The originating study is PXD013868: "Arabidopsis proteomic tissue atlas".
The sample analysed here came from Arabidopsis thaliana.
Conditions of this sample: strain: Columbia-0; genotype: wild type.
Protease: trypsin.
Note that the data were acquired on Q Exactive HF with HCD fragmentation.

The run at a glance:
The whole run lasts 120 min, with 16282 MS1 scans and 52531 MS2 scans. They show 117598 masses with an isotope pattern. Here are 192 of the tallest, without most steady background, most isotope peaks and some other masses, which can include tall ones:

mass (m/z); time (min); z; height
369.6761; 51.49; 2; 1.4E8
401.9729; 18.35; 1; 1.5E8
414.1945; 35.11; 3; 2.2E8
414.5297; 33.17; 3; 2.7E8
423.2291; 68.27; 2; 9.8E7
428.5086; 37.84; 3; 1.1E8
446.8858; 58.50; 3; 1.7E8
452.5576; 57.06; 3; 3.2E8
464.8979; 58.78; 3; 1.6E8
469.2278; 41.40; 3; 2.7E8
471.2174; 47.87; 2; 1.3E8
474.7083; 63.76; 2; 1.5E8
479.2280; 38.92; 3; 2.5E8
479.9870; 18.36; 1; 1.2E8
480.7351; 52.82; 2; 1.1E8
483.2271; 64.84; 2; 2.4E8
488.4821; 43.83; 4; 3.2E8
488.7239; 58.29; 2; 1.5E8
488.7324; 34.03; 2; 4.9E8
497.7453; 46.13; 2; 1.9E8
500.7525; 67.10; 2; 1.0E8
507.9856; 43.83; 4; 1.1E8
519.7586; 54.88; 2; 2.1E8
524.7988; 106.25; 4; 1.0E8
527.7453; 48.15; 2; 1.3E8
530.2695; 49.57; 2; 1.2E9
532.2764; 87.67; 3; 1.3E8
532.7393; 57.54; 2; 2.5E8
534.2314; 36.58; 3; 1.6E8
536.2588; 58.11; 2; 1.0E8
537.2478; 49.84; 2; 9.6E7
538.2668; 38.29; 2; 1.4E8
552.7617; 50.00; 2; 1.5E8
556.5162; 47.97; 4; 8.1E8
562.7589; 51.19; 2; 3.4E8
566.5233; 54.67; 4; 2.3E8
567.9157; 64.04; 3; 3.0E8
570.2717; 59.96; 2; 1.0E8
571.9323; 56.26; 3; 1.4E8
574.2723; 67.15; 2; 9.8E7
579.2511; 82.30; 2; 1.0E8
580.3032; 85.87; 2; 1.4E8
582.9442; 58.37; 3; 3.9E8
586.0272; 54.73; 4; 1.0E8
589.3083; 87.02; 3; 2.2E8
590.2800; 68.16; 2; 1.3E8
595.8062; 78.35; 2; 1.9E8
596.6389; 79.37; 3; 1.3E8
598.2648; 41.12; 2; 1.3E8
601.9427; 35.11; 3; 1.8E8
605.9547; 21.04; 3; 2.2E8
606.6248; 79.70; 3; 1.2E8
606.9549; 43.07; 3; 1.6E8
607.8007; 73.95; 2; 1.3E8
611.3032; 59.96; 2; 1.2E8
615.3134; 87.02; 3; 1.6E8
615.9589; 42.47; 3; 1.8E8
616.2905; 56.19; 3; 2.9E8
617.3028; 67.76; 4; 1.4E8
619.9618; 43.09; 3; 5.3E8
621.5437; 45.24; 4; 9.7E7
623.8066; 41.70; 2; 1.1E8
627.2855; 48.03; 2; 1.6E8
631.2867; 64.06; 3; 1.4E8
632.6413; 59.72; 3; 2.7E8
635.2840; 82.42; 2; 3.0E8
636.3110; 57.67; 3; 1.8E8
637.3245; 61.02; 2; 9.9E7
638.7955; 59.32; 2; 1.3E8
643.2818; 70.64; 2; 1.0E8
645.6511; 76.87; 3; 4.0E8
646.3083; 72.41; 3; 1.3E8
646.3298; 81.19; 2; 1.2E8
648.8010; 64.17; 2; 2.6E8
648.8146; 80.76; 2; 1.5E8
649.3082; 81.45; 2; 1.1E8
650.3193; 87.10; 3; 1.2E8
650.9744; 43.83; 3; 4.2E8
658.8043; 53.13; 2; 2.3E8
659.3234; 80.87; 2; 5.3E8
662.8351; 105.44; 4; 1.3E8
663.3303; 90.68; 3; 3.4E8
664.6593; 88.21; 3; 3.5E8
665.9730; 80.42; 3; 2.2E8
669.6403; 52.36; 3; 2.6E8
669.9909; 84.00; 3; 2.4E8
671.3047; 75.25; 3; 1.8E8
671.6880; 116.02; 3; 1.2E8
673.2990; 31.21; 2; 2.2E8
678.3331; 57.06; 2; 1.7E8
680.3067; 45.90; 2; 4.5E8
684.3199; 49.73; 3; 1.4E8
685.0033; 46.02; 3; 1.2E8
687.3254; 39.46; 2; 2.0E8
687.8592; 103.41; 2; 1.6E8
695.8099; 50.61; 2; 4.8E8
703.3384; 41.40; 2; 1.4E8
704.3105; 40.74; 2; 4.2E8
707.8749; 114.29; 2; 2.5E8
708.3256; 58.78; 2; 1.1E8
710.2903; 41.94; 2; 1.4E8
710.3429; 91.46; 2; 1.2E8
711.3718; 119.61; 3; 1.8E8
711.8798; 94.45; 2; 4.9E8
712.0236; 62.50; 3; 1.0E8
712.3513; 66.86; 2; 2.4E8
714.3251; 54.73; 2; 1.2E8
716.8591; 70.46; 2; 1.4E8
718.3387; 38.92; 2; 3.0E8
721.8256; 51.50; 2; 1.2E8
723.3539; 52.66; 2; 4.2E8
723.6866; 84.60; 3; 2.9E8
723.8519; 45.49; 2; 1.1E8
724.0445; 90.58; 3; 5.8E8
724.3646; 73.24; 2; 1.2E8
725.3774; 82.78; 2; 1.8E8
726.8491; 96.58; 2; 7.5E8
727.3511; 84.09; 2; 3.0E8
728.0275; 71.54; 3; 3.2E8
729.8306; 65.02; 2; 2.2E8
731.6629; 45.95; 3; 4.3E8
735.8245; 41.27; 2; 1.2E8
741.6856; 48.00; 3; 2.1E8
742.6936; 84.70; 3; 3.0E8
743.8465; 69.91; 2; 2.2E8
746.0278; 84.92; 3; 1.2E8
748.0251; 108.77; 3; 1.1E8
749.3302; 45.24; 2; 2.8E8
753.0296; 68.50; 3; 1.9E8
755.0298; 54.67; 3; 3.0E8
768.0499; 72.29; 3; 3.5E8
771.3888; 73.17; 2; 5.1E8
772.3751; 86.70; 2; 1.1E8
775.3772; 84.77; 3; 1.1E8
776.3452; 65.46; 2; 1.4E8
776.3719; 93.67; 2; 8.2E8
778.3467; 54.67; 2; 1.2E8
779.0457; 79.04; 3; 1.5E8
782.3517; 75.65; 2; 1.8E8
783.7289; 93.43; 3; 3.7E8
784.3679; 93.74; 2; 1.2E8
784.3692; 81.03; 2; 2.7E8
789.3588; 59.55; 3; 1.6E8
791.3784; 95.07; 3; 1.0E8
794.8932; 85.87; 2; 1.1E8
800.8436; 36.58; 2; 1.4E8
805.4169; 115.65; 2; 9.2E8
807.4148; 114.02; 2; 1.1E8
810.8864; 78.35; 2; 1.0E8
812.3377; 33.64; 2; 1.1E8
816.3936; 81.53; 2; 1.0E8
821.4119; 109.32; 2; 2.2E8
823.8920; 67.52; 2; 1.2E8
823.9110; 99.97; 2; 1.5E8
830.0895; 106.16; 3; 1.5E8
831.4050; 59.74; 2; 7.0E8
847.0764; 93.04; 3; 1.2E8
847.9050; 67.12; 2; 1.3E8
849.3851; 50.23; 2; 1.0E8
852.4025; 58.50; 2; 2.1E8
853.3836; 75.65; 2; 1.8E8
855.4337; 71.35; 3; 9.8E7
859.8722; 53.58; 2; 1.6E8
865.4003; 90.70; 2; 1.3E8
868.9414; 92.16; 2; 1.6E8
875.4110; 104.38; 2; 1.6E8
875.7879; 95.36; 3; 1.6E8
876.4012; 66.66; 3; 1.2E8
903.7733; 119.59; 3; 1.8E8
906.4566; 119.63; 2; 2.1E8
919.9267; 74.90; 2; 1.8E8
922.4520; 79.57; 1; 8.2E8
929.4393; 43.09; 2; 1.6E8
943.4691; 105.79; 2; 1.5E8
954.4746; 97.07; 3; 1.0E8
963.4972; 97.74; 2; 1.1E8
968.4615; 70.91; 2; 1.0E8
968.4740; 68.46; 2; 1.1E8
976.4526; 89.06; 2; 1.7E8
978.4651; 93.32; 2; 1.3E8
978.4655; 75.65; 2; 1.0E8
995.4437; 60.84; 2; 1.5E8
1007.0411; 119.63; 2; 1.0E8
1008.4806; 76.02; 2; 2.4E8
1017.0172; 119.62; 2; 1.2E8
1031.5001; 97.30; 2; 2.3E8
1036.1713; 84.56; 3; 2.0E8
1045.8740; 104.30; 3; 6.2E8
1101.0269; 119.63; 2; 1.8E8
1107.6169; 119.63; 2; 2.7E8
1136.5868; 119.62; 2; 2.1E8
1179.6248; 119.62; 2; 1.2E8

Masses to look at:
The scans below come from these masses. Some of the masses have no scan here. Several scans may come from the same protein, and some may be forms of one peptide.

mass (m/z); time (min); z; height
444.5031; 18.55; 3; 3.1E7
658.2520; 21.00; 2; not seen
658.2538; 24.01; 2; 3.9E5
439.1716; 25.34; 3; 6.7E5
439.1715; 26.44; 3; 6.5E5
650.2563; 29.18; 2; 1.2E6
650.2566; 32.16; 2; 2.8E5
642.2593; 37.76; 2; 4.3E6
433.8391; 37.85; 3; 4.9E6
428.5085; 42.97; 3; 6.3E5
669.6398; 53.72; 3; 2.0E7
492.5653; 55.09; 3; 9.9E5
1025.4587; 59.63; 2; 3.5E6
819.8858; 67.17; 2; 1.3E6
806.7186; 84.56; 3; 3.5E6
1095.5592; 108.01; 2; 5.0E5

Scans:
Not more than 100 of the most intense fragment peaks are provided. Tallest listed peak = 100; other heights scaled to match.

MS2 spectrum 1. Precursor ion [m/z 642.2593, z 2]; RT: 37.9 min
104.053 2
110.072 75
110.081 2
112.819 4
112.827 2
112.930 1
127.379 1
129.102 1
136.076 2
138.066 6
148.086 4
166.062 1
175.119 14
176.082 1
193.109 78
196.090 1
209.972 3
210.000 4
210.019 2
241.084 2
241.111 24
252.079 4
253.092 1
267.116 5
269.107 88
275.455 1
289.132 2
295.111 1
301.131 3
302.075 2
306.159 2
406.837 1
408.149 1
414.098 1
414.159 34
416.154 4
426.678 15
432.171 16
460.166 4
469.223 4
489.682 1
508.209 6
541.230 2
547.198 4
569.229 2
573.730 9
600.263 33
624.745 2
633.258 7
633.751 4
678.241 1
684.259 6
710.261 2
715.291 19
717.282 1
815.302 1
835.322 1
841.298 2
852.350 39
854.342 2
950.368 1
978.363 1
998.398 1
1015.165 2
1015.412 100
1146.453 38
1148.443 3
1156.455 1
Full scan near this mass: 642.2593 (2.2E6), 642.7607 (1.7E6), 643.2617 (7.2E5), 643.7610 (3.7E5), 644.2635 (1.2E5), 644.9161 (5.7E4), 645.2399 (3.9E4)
Peptide candidates:
1. HMYHDMYMR - almost certain, 99%
From: Large ribosomal subunit protein eL19x (RPL19A, Q9SRX2)
Fragment matches: 104.05 M immonium | 110.07 H immonium | 136.08 Y immonium | 175.12 y1 | 241.11 a2 | 253.09 HD internal | 267.12 MY-CO internal | 269.11 b2 | 289.13 y2-NH3 | 295.11 MY internal | 301.13 YH internal | 306.16 y2 | 408.15 b6²⁺ | 414.16 b3-H2O | 416.15 YHD internal | 426.68 y6²⁺ | 432.17 b3 | 469.22 y3 | 489.68 b7²⁺ | 508.21 y7²⁺ | 547.20 MYHD internal | 569.23 b4 | 573.73 y8²⁺ | 600.26 y4 | 633.26 p-H2O²⁺ | 633.75 p-NH3²⁺ | 684.26 b5 | 715.29 y5 | 815.30 b6 | 835.32 y6-NH3 | 852.35 y6 | 950.37 a7 | 978.36 b7 | 1015.41 y7 | 1146.45 y8

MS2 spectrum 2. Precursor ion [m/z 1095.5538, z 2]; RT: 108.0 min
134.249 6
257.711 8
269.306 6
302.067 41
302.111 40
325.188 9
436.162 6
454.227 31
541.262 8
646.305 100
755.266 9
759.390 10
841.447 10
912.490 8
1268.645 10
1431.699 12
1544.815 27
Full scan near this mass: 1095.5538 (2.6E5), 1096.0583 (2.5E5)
Peptide candidates:
1. KADNIWLAAEGVYLPLNESS - highly likely, 90%
From: Stromal cell-derived factor 2-like protein (SDF2, Q93ZE8)
Fragment matches: 436.16 y4 | 454.23 PLNE internal | 541.26 PLNES internal | 646.31 y6 | 759.39 y7 | 841.45 b7 | 912.49 b8 | 1268.65 b12 | 1431.70 b13 | 1544.82 b14

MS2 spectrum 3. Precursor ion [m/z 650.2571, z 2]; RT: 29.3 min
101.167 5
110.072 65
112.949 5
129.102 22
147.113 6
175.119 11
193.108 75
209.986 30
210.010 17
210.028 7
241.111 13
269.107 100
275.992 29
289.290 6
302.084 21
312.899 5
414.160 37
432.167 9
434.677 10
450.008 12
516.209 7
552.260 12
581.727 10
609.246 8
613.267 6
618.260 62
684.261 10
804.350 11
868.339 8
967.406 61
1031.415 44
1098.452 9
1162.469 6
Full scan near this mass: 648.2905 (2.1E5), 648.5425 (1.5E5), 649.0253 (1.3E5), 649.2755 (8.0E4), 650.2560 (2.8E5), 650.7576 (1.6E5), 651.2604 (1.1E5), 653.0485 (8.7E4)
Relative to scan 1, this peptide measures about 16.00 Da heavier. Shared peaks include that scan's b2, b3, b5 and y1. Moved by the same mass, divided by the ion's charge: scan 1's y6 to 868.34, y6²⁺ to 434.68, y7 to 1031.42, y7²⁺ to 516.21, y8 to 1162.47.
Peptide candidates:
1. HMYHDM[+15.9949]YMR - about even, 55%
2. HMYHDMYM[+15.9949]R - about even, 40%
Same sequence; the site is what is uncertain.
From: Large ribosomal subunit protein eL19x (RPL19A, Q9SRX2)
Fragment matches, assuming the first: 110.07 H immonium | 175.12 y1 | 241.11 a2 | 269.11 b2 | 414.16 b3-H2O | 432.17 b3 | 434.68 y6²⁺ | 516.21 y7²⁺ | 552.26 y4-CH4SO | 581.73 y8²⁺ | 618.26 p-CH4SO²⁺ | 684.26 b5 | 804.35 y6-CH4SO | 868.34 y6 | 967.41 y7-CH4SO | 1031.42 y7 | 1098.45 y8-CH4SO | 1162.47 y8

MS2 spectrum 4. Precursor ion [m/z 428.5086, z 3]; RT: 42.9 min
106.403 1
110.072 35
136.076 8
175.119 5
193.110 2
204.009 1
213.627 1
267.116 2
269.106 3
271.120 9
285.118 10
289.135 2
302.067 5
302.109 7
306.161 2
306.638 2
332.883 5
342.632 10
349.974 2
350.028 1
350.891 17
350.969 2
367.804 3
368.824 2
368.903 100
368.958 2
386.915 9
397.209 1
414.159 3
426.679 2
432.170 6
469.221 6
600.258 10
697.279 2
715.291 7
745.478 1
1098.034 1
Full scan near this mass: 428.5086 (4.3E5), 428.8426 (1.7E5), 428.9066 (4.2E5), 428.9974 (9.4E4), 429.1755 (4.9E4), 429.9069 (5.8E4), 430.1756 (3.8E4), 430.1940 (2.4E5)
Same neutral mass as scan 1, in a different charge state, but 5 min later. The peaks in common include scan 1's b2, b3, y1, y2, y3, y4, y5 and y6²⁺.
Peptide candidates:
1. HMYHDMYMR - almost certain, 99%
From: Large ribosomal subunit protein eL19x (RPL19A, Q9SRX2)
Fragment matches: 110.07 H immonium | 136.08 Y immonium | 175.12 y1 | 269.11 b2 | 285.12 b4²⁺ | 289.14 y2-NH3 | 306.16 y2 | 342.63 b5²⁺ | 414.16 b3-H2O | 426.68 y6²⁺ | 432.17 b3 | 469.22 y3 | 600.26 y4 | 697.28 y5-H2O | 715.29 y5

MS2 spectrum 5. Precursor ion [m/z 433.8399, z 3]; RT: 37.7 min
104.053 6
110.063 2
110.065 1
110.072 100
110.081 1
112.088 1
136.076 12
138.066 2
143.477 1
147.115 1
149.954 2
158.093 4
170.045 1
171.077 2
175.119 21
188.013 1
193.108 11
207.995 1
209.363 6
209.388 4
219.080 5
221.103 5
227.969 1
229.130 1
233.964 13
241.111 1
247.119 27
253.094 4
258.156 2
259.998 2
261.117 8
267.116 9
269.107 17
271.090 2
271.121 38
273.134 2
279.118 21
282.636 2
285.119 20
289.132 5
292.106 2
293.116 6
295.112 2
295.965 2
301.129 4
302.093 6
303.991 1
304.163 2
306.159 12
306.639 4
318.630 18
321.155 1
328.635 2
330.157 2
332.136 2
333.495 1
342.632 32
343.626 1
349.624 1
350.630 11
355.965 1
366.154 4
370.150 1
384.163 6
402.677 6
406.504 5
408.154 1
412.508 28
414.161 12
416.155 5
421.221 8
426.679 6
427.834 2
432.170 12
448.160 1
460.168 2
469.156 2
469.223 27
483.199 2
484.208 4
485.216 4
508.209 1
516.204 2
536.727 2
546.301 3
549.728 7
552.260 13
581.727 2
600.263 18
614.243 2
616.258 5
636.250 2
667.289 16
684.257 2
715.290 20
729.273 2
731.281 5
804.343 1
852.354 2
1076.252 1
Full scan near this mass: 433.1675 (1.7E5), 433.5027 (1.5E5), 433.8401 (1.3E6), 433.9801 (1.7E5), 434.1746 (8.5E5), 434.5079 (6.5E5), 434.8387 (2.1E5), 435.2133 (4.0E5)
Relative to scan 1, this peptide measures about 15.99 Da heavier. Recurring here: scan 1's b2, b3, b5, y1, y2 and y3. Moved by the same mass, divided by the ion's charge: that scan's y4 to 616.26, y5 to 731.28, y7²⁺ to 516.20, y8²⁺ to 581.73.
Peptide candidates:
1. HMYHDM[+15.9949]YMR - highly likely, 95%
From: Large ribosomal subunit protein eL19x (RPL19A, Q9SRX2)
Fragment matches: 104.05 M immonium | 110.07 H immonium | 112.09 R-NH3 immonium | 136.08 Y immonium | 158.09 y1-NH3 | 175.12 y1 | 241.11 a2 | 253.09 HD internal | 267.12 MY-CO internal | 269.11 b2 | 273.13 YH-CO internal | 285.12 b4²⁺ | 289.13 y2-NH3 | 295.11 MY internal | 301.13 YH internal | 306.16 y2 | 342.63 b5²⁺ | 412.51 p-CH4SO³⁺ | 414.16 b3-H2O | 416.16 YHD internal | 427.83 p-H2O³⁺ | 432.17 b3 | 469.22 y3 | 484.21 y7-CH4SO²⁺ | 516.20 y7²⁺ | 549.73 y8-CH4SO²⁺ | 552.26 y4-CH4SO | 581.73 y8²⁺ | 616.26 y4 | 667.29 y5-CH4SO | 684.26 b5 | 731.28 y5 | 804.34 y6-CH4SO

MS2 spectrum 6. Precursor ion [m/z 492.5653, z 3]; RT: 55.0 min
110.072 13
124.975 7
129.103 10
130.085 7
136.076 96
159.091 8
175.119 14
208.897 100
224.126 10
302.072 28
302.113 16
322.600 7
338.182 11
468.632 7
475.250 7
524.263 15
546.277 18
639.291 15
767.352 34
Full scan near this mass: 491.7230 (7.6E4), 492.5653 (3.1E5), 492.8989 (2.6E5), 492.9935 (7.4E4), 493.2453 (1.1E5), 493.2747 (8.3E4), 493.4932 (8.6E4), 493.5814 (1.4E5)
Peptide candidates:
1. HHSLAYGADWYR - almost certain, 99%
From: methylated diphthine methylhydrolase (AXX17_At5g62560, A0A178UQ91)
Fragment matches: 110.07 H immonium | 136.08 Y immonium | 159.09 W immonium | 175.12 y1 | 302.11 DW internal | 338.18 y2 | 475.25 b4 | 524.26 y3 | 546.28 b5 | 639.29 y4 | 767.35 y6

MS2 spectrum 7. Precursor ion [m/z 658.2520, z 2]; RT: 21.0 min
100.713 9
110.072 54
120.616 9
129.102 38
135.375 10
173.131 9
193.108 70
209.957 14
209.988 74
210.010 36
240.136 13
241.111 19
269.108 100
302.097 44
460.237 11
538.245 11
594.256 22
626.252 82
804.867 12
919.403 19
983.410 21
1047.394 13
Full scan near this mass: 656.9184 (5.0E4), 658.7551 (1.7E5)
Peptide candidates:
1. HMYHDM[+15.9949]YM[+15.9949]R - about even, 60%
2. anything else - about even, 40%
From: Large ribosomal subunit protein eL19x (RPL19A, Q9SRX2), if the peptide is right
Fragment matches: 110.07 H immonium | 241.11 a2 | 269.11 b2 | 626.25 p-CH4SO²⁺ | 983.41 y7-CH4SO | 1047.39 y7

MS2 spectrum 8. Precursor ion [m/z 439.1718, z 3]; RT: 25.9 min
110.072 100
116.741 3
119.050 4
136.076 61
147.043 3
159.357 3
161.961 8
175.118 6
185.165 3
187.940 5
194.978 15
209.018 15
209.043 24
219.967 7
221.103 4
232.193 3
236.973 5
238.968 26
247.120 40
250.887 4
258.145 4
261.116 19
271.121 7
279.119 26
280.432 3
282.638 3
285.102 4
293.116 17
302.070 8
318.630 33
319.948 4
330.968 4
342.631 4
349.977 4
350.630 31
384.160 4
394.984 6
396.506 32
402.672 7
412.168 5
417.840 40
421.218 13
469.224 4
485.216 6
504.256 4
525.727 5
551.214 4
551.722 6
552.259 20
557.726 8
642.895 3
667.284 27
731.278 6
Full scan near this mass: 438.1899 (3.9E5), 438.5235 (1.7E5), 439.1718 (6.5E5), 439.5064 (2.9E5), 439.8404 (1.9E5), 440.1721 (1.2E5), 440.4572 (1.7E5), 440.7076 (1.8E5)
Against scan 5, this peptide measures about 16.00 Da heavier. Recurring here: that scan's y1 and y5. Shifted by that mass, divided by the ion's charge: that scan's b2 to 285.10, b4²⁺ to 293.12, b5²⁺ to 350.63, y3 to 485.22.
Peptide candidates:
1. HM[+15.9949]YHDMYM[+15.9949]R - about even, 55%
2. HM[+15.9949]YHDM[+15.9949]YMR - about even, 40%
Same sequence; the site is what is uncertain.
From: Large ribosomal subunit protein eL19x (RPL19A, Q9SRX2)
Fragment matches, assuming the first: 110.07 H immonium | 136.08 Y immonium | 175.12 y1 | 221.10 b2-CH4SO | 285.10 b2 | 293.12 b4²⁺ | 350.63 b5²⁺ | 417.84 p-CH4SO³⁺ | 421.22 y3-CH4SO | 485.22 y3 | 552.26 y4-CH4SO | 667.28 y5-CH4SO | 731.28 y5

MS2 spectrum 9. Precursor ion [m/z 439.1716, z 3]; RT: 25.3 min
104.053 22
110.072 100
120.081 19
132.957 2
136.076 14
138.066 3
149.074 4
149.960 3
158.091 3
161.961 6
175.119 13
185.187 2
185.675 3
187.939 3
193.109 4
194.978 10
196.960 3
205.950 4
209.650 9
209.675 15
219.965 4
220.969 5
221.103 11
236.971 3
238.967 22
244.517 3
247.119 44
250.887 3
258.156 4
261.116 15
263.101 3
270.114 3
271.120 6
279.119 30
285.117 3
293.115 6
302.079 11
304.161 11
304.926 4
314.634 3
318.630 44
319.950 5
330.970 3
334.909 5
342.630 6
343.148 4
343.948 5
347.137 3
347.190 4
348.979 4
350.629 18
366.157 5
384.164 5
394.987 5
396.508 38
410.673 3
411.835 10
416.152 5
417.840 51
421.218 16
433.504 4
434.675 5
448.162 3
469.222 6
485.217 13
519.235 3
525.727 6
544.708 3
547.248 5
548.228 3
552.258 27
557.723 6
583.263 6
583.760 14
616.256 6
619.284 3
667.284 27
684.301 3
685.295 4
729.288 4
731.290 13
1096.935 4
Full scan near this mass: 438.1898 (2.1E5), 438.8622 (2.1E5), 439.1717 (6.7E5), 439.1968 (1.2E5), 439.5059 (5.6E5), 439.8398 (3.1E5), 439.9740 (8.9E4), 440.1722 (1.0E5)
Against scan 5, the neutral mass is about 16.00 Da heavier. The peaks in common include scan 5's y1, y4 and y5. Shifted by that mass, divided by the ion's charge: that scan's b3 to 448.16, b4²⁺ to 293.12, b5²⁺ to 350.63, y3 to 485.22.
Peptide candidates:
1. HM[+15.9949]YHDMYM[+15.9949]R - highly likely, 85%
2. HM[+15.9949]YHDM[+15.9949]YMR - less likely, 15%
Same sequence; the site is what is uncertain.
From: Large ribosomal subunit protein eL19x (RPL19A, Q9SRX2)
Fragment matches, assuming the first: 104.05 M immonium | 110.07 H immonium | 136.08 Y immonium | 158.09 y1-NH3 | 175.12 y1 | 221.10 b2-CH4SO | 258.16 y2-CH4SO | 293.12 b4²⁺ | 350.63 b5²⁺ | 384.16 b3-CH4SO | 416.15 b6²⁺ | 417.84 p-CH4SO³⁺ | 421.22 y3-CH4SO | 434.68 y6²⁺ | 448.16 b3 | 485.22 y3 | 552.26 y4-CH4SO | 616.26 y4 | 667.28 y5-CH4SO | 731.29 y5

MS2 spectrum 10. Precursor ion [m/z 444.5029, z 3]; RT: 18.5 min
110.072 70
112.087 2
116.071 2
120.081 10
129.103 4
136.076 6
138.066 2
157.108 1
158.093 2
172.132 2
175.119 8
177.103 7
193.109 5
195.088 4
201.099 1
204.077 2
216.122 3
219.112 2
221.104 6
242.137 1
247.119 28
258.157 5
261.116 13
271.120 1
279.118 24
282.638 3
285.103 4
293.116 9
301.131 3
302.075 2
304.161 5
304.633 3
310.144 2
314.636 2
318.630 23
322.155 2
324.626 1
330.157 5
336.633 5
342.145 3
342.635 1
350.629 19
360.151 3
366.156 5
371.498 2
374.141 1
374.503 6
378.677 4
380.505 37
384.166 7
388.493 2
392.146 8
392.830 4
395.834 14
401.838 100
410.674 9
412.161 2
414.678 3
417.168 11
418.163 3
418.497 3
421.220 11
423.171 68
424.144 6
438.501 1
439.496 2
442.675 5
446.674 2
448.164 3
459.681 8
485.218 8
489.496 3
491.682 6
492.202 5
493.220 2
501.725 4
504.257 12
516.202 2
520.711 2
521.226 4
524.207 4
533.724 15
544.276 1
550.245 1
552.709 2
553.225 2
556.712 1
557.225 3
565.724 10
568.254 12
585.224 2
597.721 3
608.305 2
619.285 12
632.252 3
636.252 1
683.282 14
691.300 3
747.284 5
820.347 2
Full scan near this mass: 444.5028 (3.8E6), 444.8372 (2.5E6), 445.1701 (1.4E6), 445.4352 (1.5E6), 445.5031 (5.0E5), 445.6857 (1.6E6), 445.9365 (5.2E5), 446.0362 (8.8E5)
Peptide candidates:
1. HM[+15.9949]YHDM[+31.9898]YMR - less likely, 35%
2. HM[+15.9949]YHDMYM[+31.9898]R - less likely, 20%
3. anything else - about even, 45%
Same sequence; the site is what is uncertain.
From: Large ribosomal subunit protein eL19x (RPL19A, Q9SRX2), if the peptide is right
Fragment matches, assuming the first: 110.07 H immonium | 112.09 R-NH3 immonium | 136.08 Y immonium | 157.11 y1-H2O | 158.09 y1-NH3 | 175.12 y1 | 221.10 b2-CH4SO | 285.10 b2 | 293.12 b4²⁺ | 350.63 b5²⁺ | 374.14 y5²⁺ | 384.17 b3-CH4SO | 423.17 p-CH4SO³⁺ | 438.50 p-H2O³⁺ | 442.68 y6²⁺ | 448.16 b3 | 521.23 b4-CH4SO | 524.21 y7²⁺ | 557.23 a4 | 565.72 y8-CH4SO²⁺ | 585.22 b4 | 597.72 y8²⁺ | 632.25 y4 | 636.25 b5-CH4SO | 747.28 y5

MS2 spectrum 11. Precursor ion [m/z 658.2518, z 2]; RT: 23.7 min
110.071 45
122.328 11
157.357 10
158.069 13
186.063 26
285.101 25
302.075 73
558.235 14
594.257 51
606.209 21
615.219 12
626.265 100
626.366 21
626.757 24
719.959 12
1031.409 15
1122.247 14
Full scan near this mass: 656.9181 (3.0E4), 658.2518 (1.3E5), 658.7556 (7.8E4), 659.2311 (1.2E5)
Peptide candidates:
1. HM[+15.9949]YHDM[+15.9949]YMR - less likely, 30%
2. HM[+15.9949]YHDMYM[+15.9949]R - less likely, 25%
3. anything else - about even, 45%
Same sequence; the site is what is uncertain.
From: Large ribosomal subunit protein eL19x (RPL19A, Q9SRX2), if the peptide is right
Fragment matches, assuming the first: 110.07 H immonium | 285.10 b2 | 1031.41 y7

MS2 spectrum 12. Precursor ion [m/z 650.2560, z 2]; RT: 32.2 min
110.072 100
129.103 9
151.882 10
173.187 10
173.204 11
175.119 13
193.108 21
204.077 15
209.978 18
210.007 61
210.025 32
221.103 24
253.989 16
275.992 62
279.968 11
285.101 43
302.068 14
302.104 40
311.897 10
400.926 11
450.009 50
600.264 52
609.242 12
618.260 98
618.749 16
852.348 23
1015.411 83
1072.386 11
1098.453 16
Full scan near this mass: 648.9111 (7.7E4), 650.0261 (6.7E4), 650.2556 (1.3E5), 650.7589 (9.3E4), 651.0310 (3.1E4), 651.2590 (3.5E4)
Relative to scan 1, this peptide measures about 15.99 Da heavier. Shared peaks include that scan's y1, y4, y6 and y7. Shifted by that mass: that scan's b2 to 285.10.
Peptide candidates:
1. HM[+15.9949]YHDMYMR - almost certain, 99%
From: Large ribosomal subunit protein eL19x (RPL19A, Q9SRX2)
Fragment matches: 110.07 H immonium | 175.12 y1 | 221.10 b2-CH4SO | 285.10 b2 | 600.26 y4 | 618.26 p-CH4SO²⁺ | 852.35 y6 | 1015.41 y7 | 1098.45 y8-CH4SO

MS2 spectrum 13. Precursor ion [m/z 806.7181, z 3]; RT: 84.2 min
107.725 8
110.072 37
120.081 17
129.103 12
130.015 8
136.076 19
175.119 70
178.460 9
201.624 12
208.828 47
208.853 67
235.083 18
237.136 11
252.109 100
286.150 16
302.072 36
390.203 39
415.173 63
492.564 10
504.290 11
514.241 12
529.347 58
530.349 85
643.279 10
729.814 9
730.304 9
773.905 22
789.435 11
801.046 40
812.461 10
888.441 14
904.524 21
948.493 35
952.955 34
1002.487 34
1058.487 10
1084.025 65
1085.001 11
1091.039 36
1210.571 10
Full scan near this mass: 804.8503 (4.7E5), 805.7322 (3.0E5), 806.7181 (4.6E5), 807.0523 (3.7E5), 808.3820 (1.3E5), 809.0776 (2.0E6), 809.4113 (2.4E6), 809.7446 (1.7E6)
Peptide candidates:
1. NHYVEGGDAGNREN[+0.9840]FINELIR - about even, 50%
2. NHYVEGGDAGN[+0.9840]RENFINELIR - less likely, 35%
3. anything else - less likely, 15%
Same sequence; the site is what is uncertain.
From: Large ribosomal subunit protein uL30y (RPL7B, P60040)
Fragment matches, assuming the first: 110.07 H immonium | 120.08 F immonium | 136.08 Y immonium | 175.12 y1 | 235.08 b2-NH3 | 252.11 b2 | 286.15 RE internal | 415.17 b3 | 514.24 b4 | 643.28 b5 | 773.91 y13²⁺ | 801.05 p-NH3³⁺ | 888.44 y16²⁺ | 904.52 y7 | 952.96 y17²⁺ | 1002.49 y18²⁺ | 1084.03 y19²⁺

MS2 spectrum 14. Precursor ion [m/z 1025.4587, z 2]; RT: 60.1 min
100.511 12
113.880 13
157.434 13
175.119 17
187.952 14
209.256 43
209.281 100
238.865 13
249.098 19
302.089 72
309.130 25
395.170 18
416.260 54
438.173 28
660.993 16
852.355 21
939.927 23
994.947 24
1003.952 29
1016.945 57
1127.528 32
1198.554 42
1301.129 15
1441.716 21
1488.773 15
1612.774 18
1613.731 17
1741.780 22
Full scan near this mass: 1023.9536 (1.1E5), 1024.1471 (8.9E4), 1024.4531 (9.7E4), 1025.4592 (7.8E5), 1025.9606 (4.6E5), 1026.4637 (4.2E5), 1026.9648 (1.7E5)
Peptide candidates:
1. [+43.0058]-QHEGDLEASASSTYDLQR - about even, 40%
2. anything else - about even, 60%
From: Large ribosomal subunit protein P3y (RPP3B, Q9LVC9), if the peptide is right
Fragment matches: 175.12 y1 | 309.13 b2 | 416.26 y3 | 438.17 b3 | 852.36 b7 | 939.93 y17²⁺ | 1016.95 p-NH3²⁺ | 1127.53 y10 | 1198.55 y11 | 1612.77 y15 | 1741.78 y16

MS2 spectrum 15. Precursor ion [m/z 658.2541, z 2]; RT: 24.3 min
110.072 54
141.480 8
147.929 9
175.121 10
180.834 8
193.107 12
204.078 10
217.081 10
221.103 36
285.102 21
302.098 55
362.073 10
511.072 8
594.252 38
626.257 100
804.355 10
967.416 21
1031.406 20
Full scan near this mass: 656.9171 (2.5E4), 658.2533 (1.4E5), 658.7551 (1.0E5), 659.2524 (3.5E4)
Relative to scan 12, the neutral mass is about 16.00 Da heavier. Recurring here: that scan's b2 and y1. Shifted by that mass: scan 12's y7 to 1031.41.
Peptide candidates:
1. HM[+15.9949]YHDM[+15.9949]YMR - about even, 50%
2. HM[+15.9949]YHDMYM[+15.9949]R - about even, 40%
Same sequence; the site is what is uncertain.
From: Large ribosomal subunit protein eL19x (RPL19A, Q9SRX2)
Fragment matches, assuming the first: 110.07 H immonium | 175.12 y1 | 221.10 b2-CH4SO | 285.10 b2 | 626.26 p-CH4SO²⁺ | 1031.41 y7

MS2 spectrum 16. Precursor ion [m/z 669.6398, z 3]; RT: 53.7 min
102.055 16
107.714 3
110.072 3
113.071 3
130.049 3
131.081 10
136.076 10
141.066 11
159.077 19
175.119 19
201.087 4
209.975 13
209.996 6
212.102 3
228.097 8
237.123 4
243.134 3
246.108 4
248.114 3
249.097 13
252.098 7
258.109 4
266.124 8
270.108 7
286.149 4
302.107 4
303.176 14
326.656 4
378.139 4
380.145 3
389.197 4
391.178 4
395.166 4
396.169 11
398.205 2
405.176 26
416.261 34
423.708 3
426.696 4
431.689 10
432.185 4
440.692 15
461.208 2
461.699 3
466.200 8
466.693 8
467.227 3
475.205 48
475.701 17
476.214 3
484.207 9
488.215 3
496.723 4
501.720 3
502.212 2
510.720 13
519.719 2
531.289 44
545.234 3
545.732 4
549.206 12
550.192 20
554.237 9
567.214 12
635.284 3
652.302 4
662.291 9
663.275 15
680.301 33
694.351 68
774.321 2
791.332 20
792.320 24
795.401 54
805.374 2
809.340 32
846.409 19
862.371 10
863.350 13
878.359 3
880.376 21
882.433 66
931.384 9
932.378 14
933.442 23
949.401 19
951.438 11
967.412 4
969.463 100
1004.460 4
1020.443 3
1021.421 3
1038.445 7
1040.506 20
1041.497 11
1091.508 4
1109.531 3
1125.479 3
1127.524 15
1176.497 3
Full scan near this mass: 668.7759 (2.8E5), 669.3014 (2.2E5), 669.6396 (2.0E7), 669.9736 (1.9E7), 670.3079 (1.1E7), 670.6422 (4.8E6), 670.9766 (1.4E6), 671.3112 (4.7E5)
Peptide candidates:
1. QHEGDLEASASSTYDLQR - almost certain, 99%
From: Large ribosomal subunit protein P3y (RPP3B, Q9LVC9)
Fragment matches: 102.06 E immonium | 110.07 H immonium | 131.08 AS-CO internal | 136.08 Y immonium | 141.07 AS-H2O internal | 159.08 AS internal | 175.12 y1 | 201.09 EA internal | 228.10 SAS-H2O internal | 243.13 LE internal | 246.11 SAS internal | 248.11 b2-H2O | 249.10 b2-NH3 | 266.12 b2 | 286.15 y2-NH3 | 303.18 y2 | 378.14 b3-NH3 | 380.15 TYD internal | 389.20 y6-H2O²⁺ | 395.17 b3 | 396.17 b7-H2O²⁺ | 398.21 y6²⁺ | 405.18 b7²⁺ | 416.26 y3 | 431.69 b8-H2O²⁺ | 432.19 b8-NH3²⁺ | 440.69 b8²⁺ | 475.21 b9-H2O²⁺ | 475.70 b9-NH3²⁺ | 484.21 b9²⁺ | 510.72 b10-H2O²⁺ | 519.72 b10²⁺ | 531.29 y4 | 549.21 b5-H2O | 550.19 b5-NH3 | 554.24 b11-H2O²⁺ | 567.21 b5 | 652.30 a6 | 662.29 b6-H2O | 663.28 b6-NH3 | 680.30 b6 | 694.35 y5 | 791.33 b7-H2O | 792.32 b7-NH3 | 795.40 y6 | 809.34 b7 | 862.37 b8-H2O | 863.35 b8-NH3 | 880.38 b8 | 882.43 y7 | 949.40 b9-H2O | 951.44 y8-H2O | 967.41 b9 | 969.46 y8 | 1020.44 b10-H2O | 1021.42 b10-NH3 | 1038.45 b10 | 1040.51 y9 | 1109.53 y10-H2O | 1125.48 b11 | 1127.52 y10

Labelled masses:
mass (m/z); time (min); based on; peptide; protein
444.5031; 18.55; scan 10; HM[+15.9949]YHDM[+31.9898]YMR (only a guess); RPL19A, if the peptide is right
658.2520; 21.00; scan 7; HMYHDM[+15.9949]YM[+15.9949]R (uncertain); RPL19A, if the peptide is right
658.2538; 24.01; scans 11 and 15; HM[+15.9949]YHDM[+15.9949]YMR (site uncertain); RPL19A
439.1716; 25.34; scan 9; HM[+15.9949]YHDMYM[+15.9949]R (site uncertain); RPL19A
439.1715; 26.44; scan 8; HM[+15.9949]YHDMYM[+15.9949]R (site uncertain); RPL19A
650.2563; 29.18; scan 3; HMYHDM[+15.9949]YMR (site uncertain); RPL19A
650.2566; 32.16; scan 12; HM[+15.9949]YHDMYMR; RPL19A
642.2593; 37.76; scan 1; HMYHDMYMR; RPL19A
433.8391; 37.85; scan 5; HMYHDM[+15.9949]YMR; RPL19A
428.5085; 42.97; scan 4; HMYHDMYMR; RPL19A
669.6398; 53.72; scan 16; QHEGDLEASASSTYDLQR; RPP3B
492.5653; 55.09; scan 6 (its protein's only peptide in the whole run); HHSLAYGADWYR; methylated diphthine methylhydrolase (A0A178UQ91) (rests on one peptide)
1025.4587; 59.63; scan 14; [+43.0058]-QHEGDLEASASSTYDLQR (only a guess); RPP3B, if the peptide is right
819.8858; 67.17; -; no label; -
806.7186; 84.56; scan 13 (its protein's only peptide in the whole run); NHYVEGGDAGNREN[+0.9840]FINELIR (site uncertain); RPL7B (rests on one peptide)
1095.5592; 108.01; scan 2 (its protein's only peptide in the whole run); KADNIWLAAEGVYLPLNESS; SDF2 (rests on one peptide)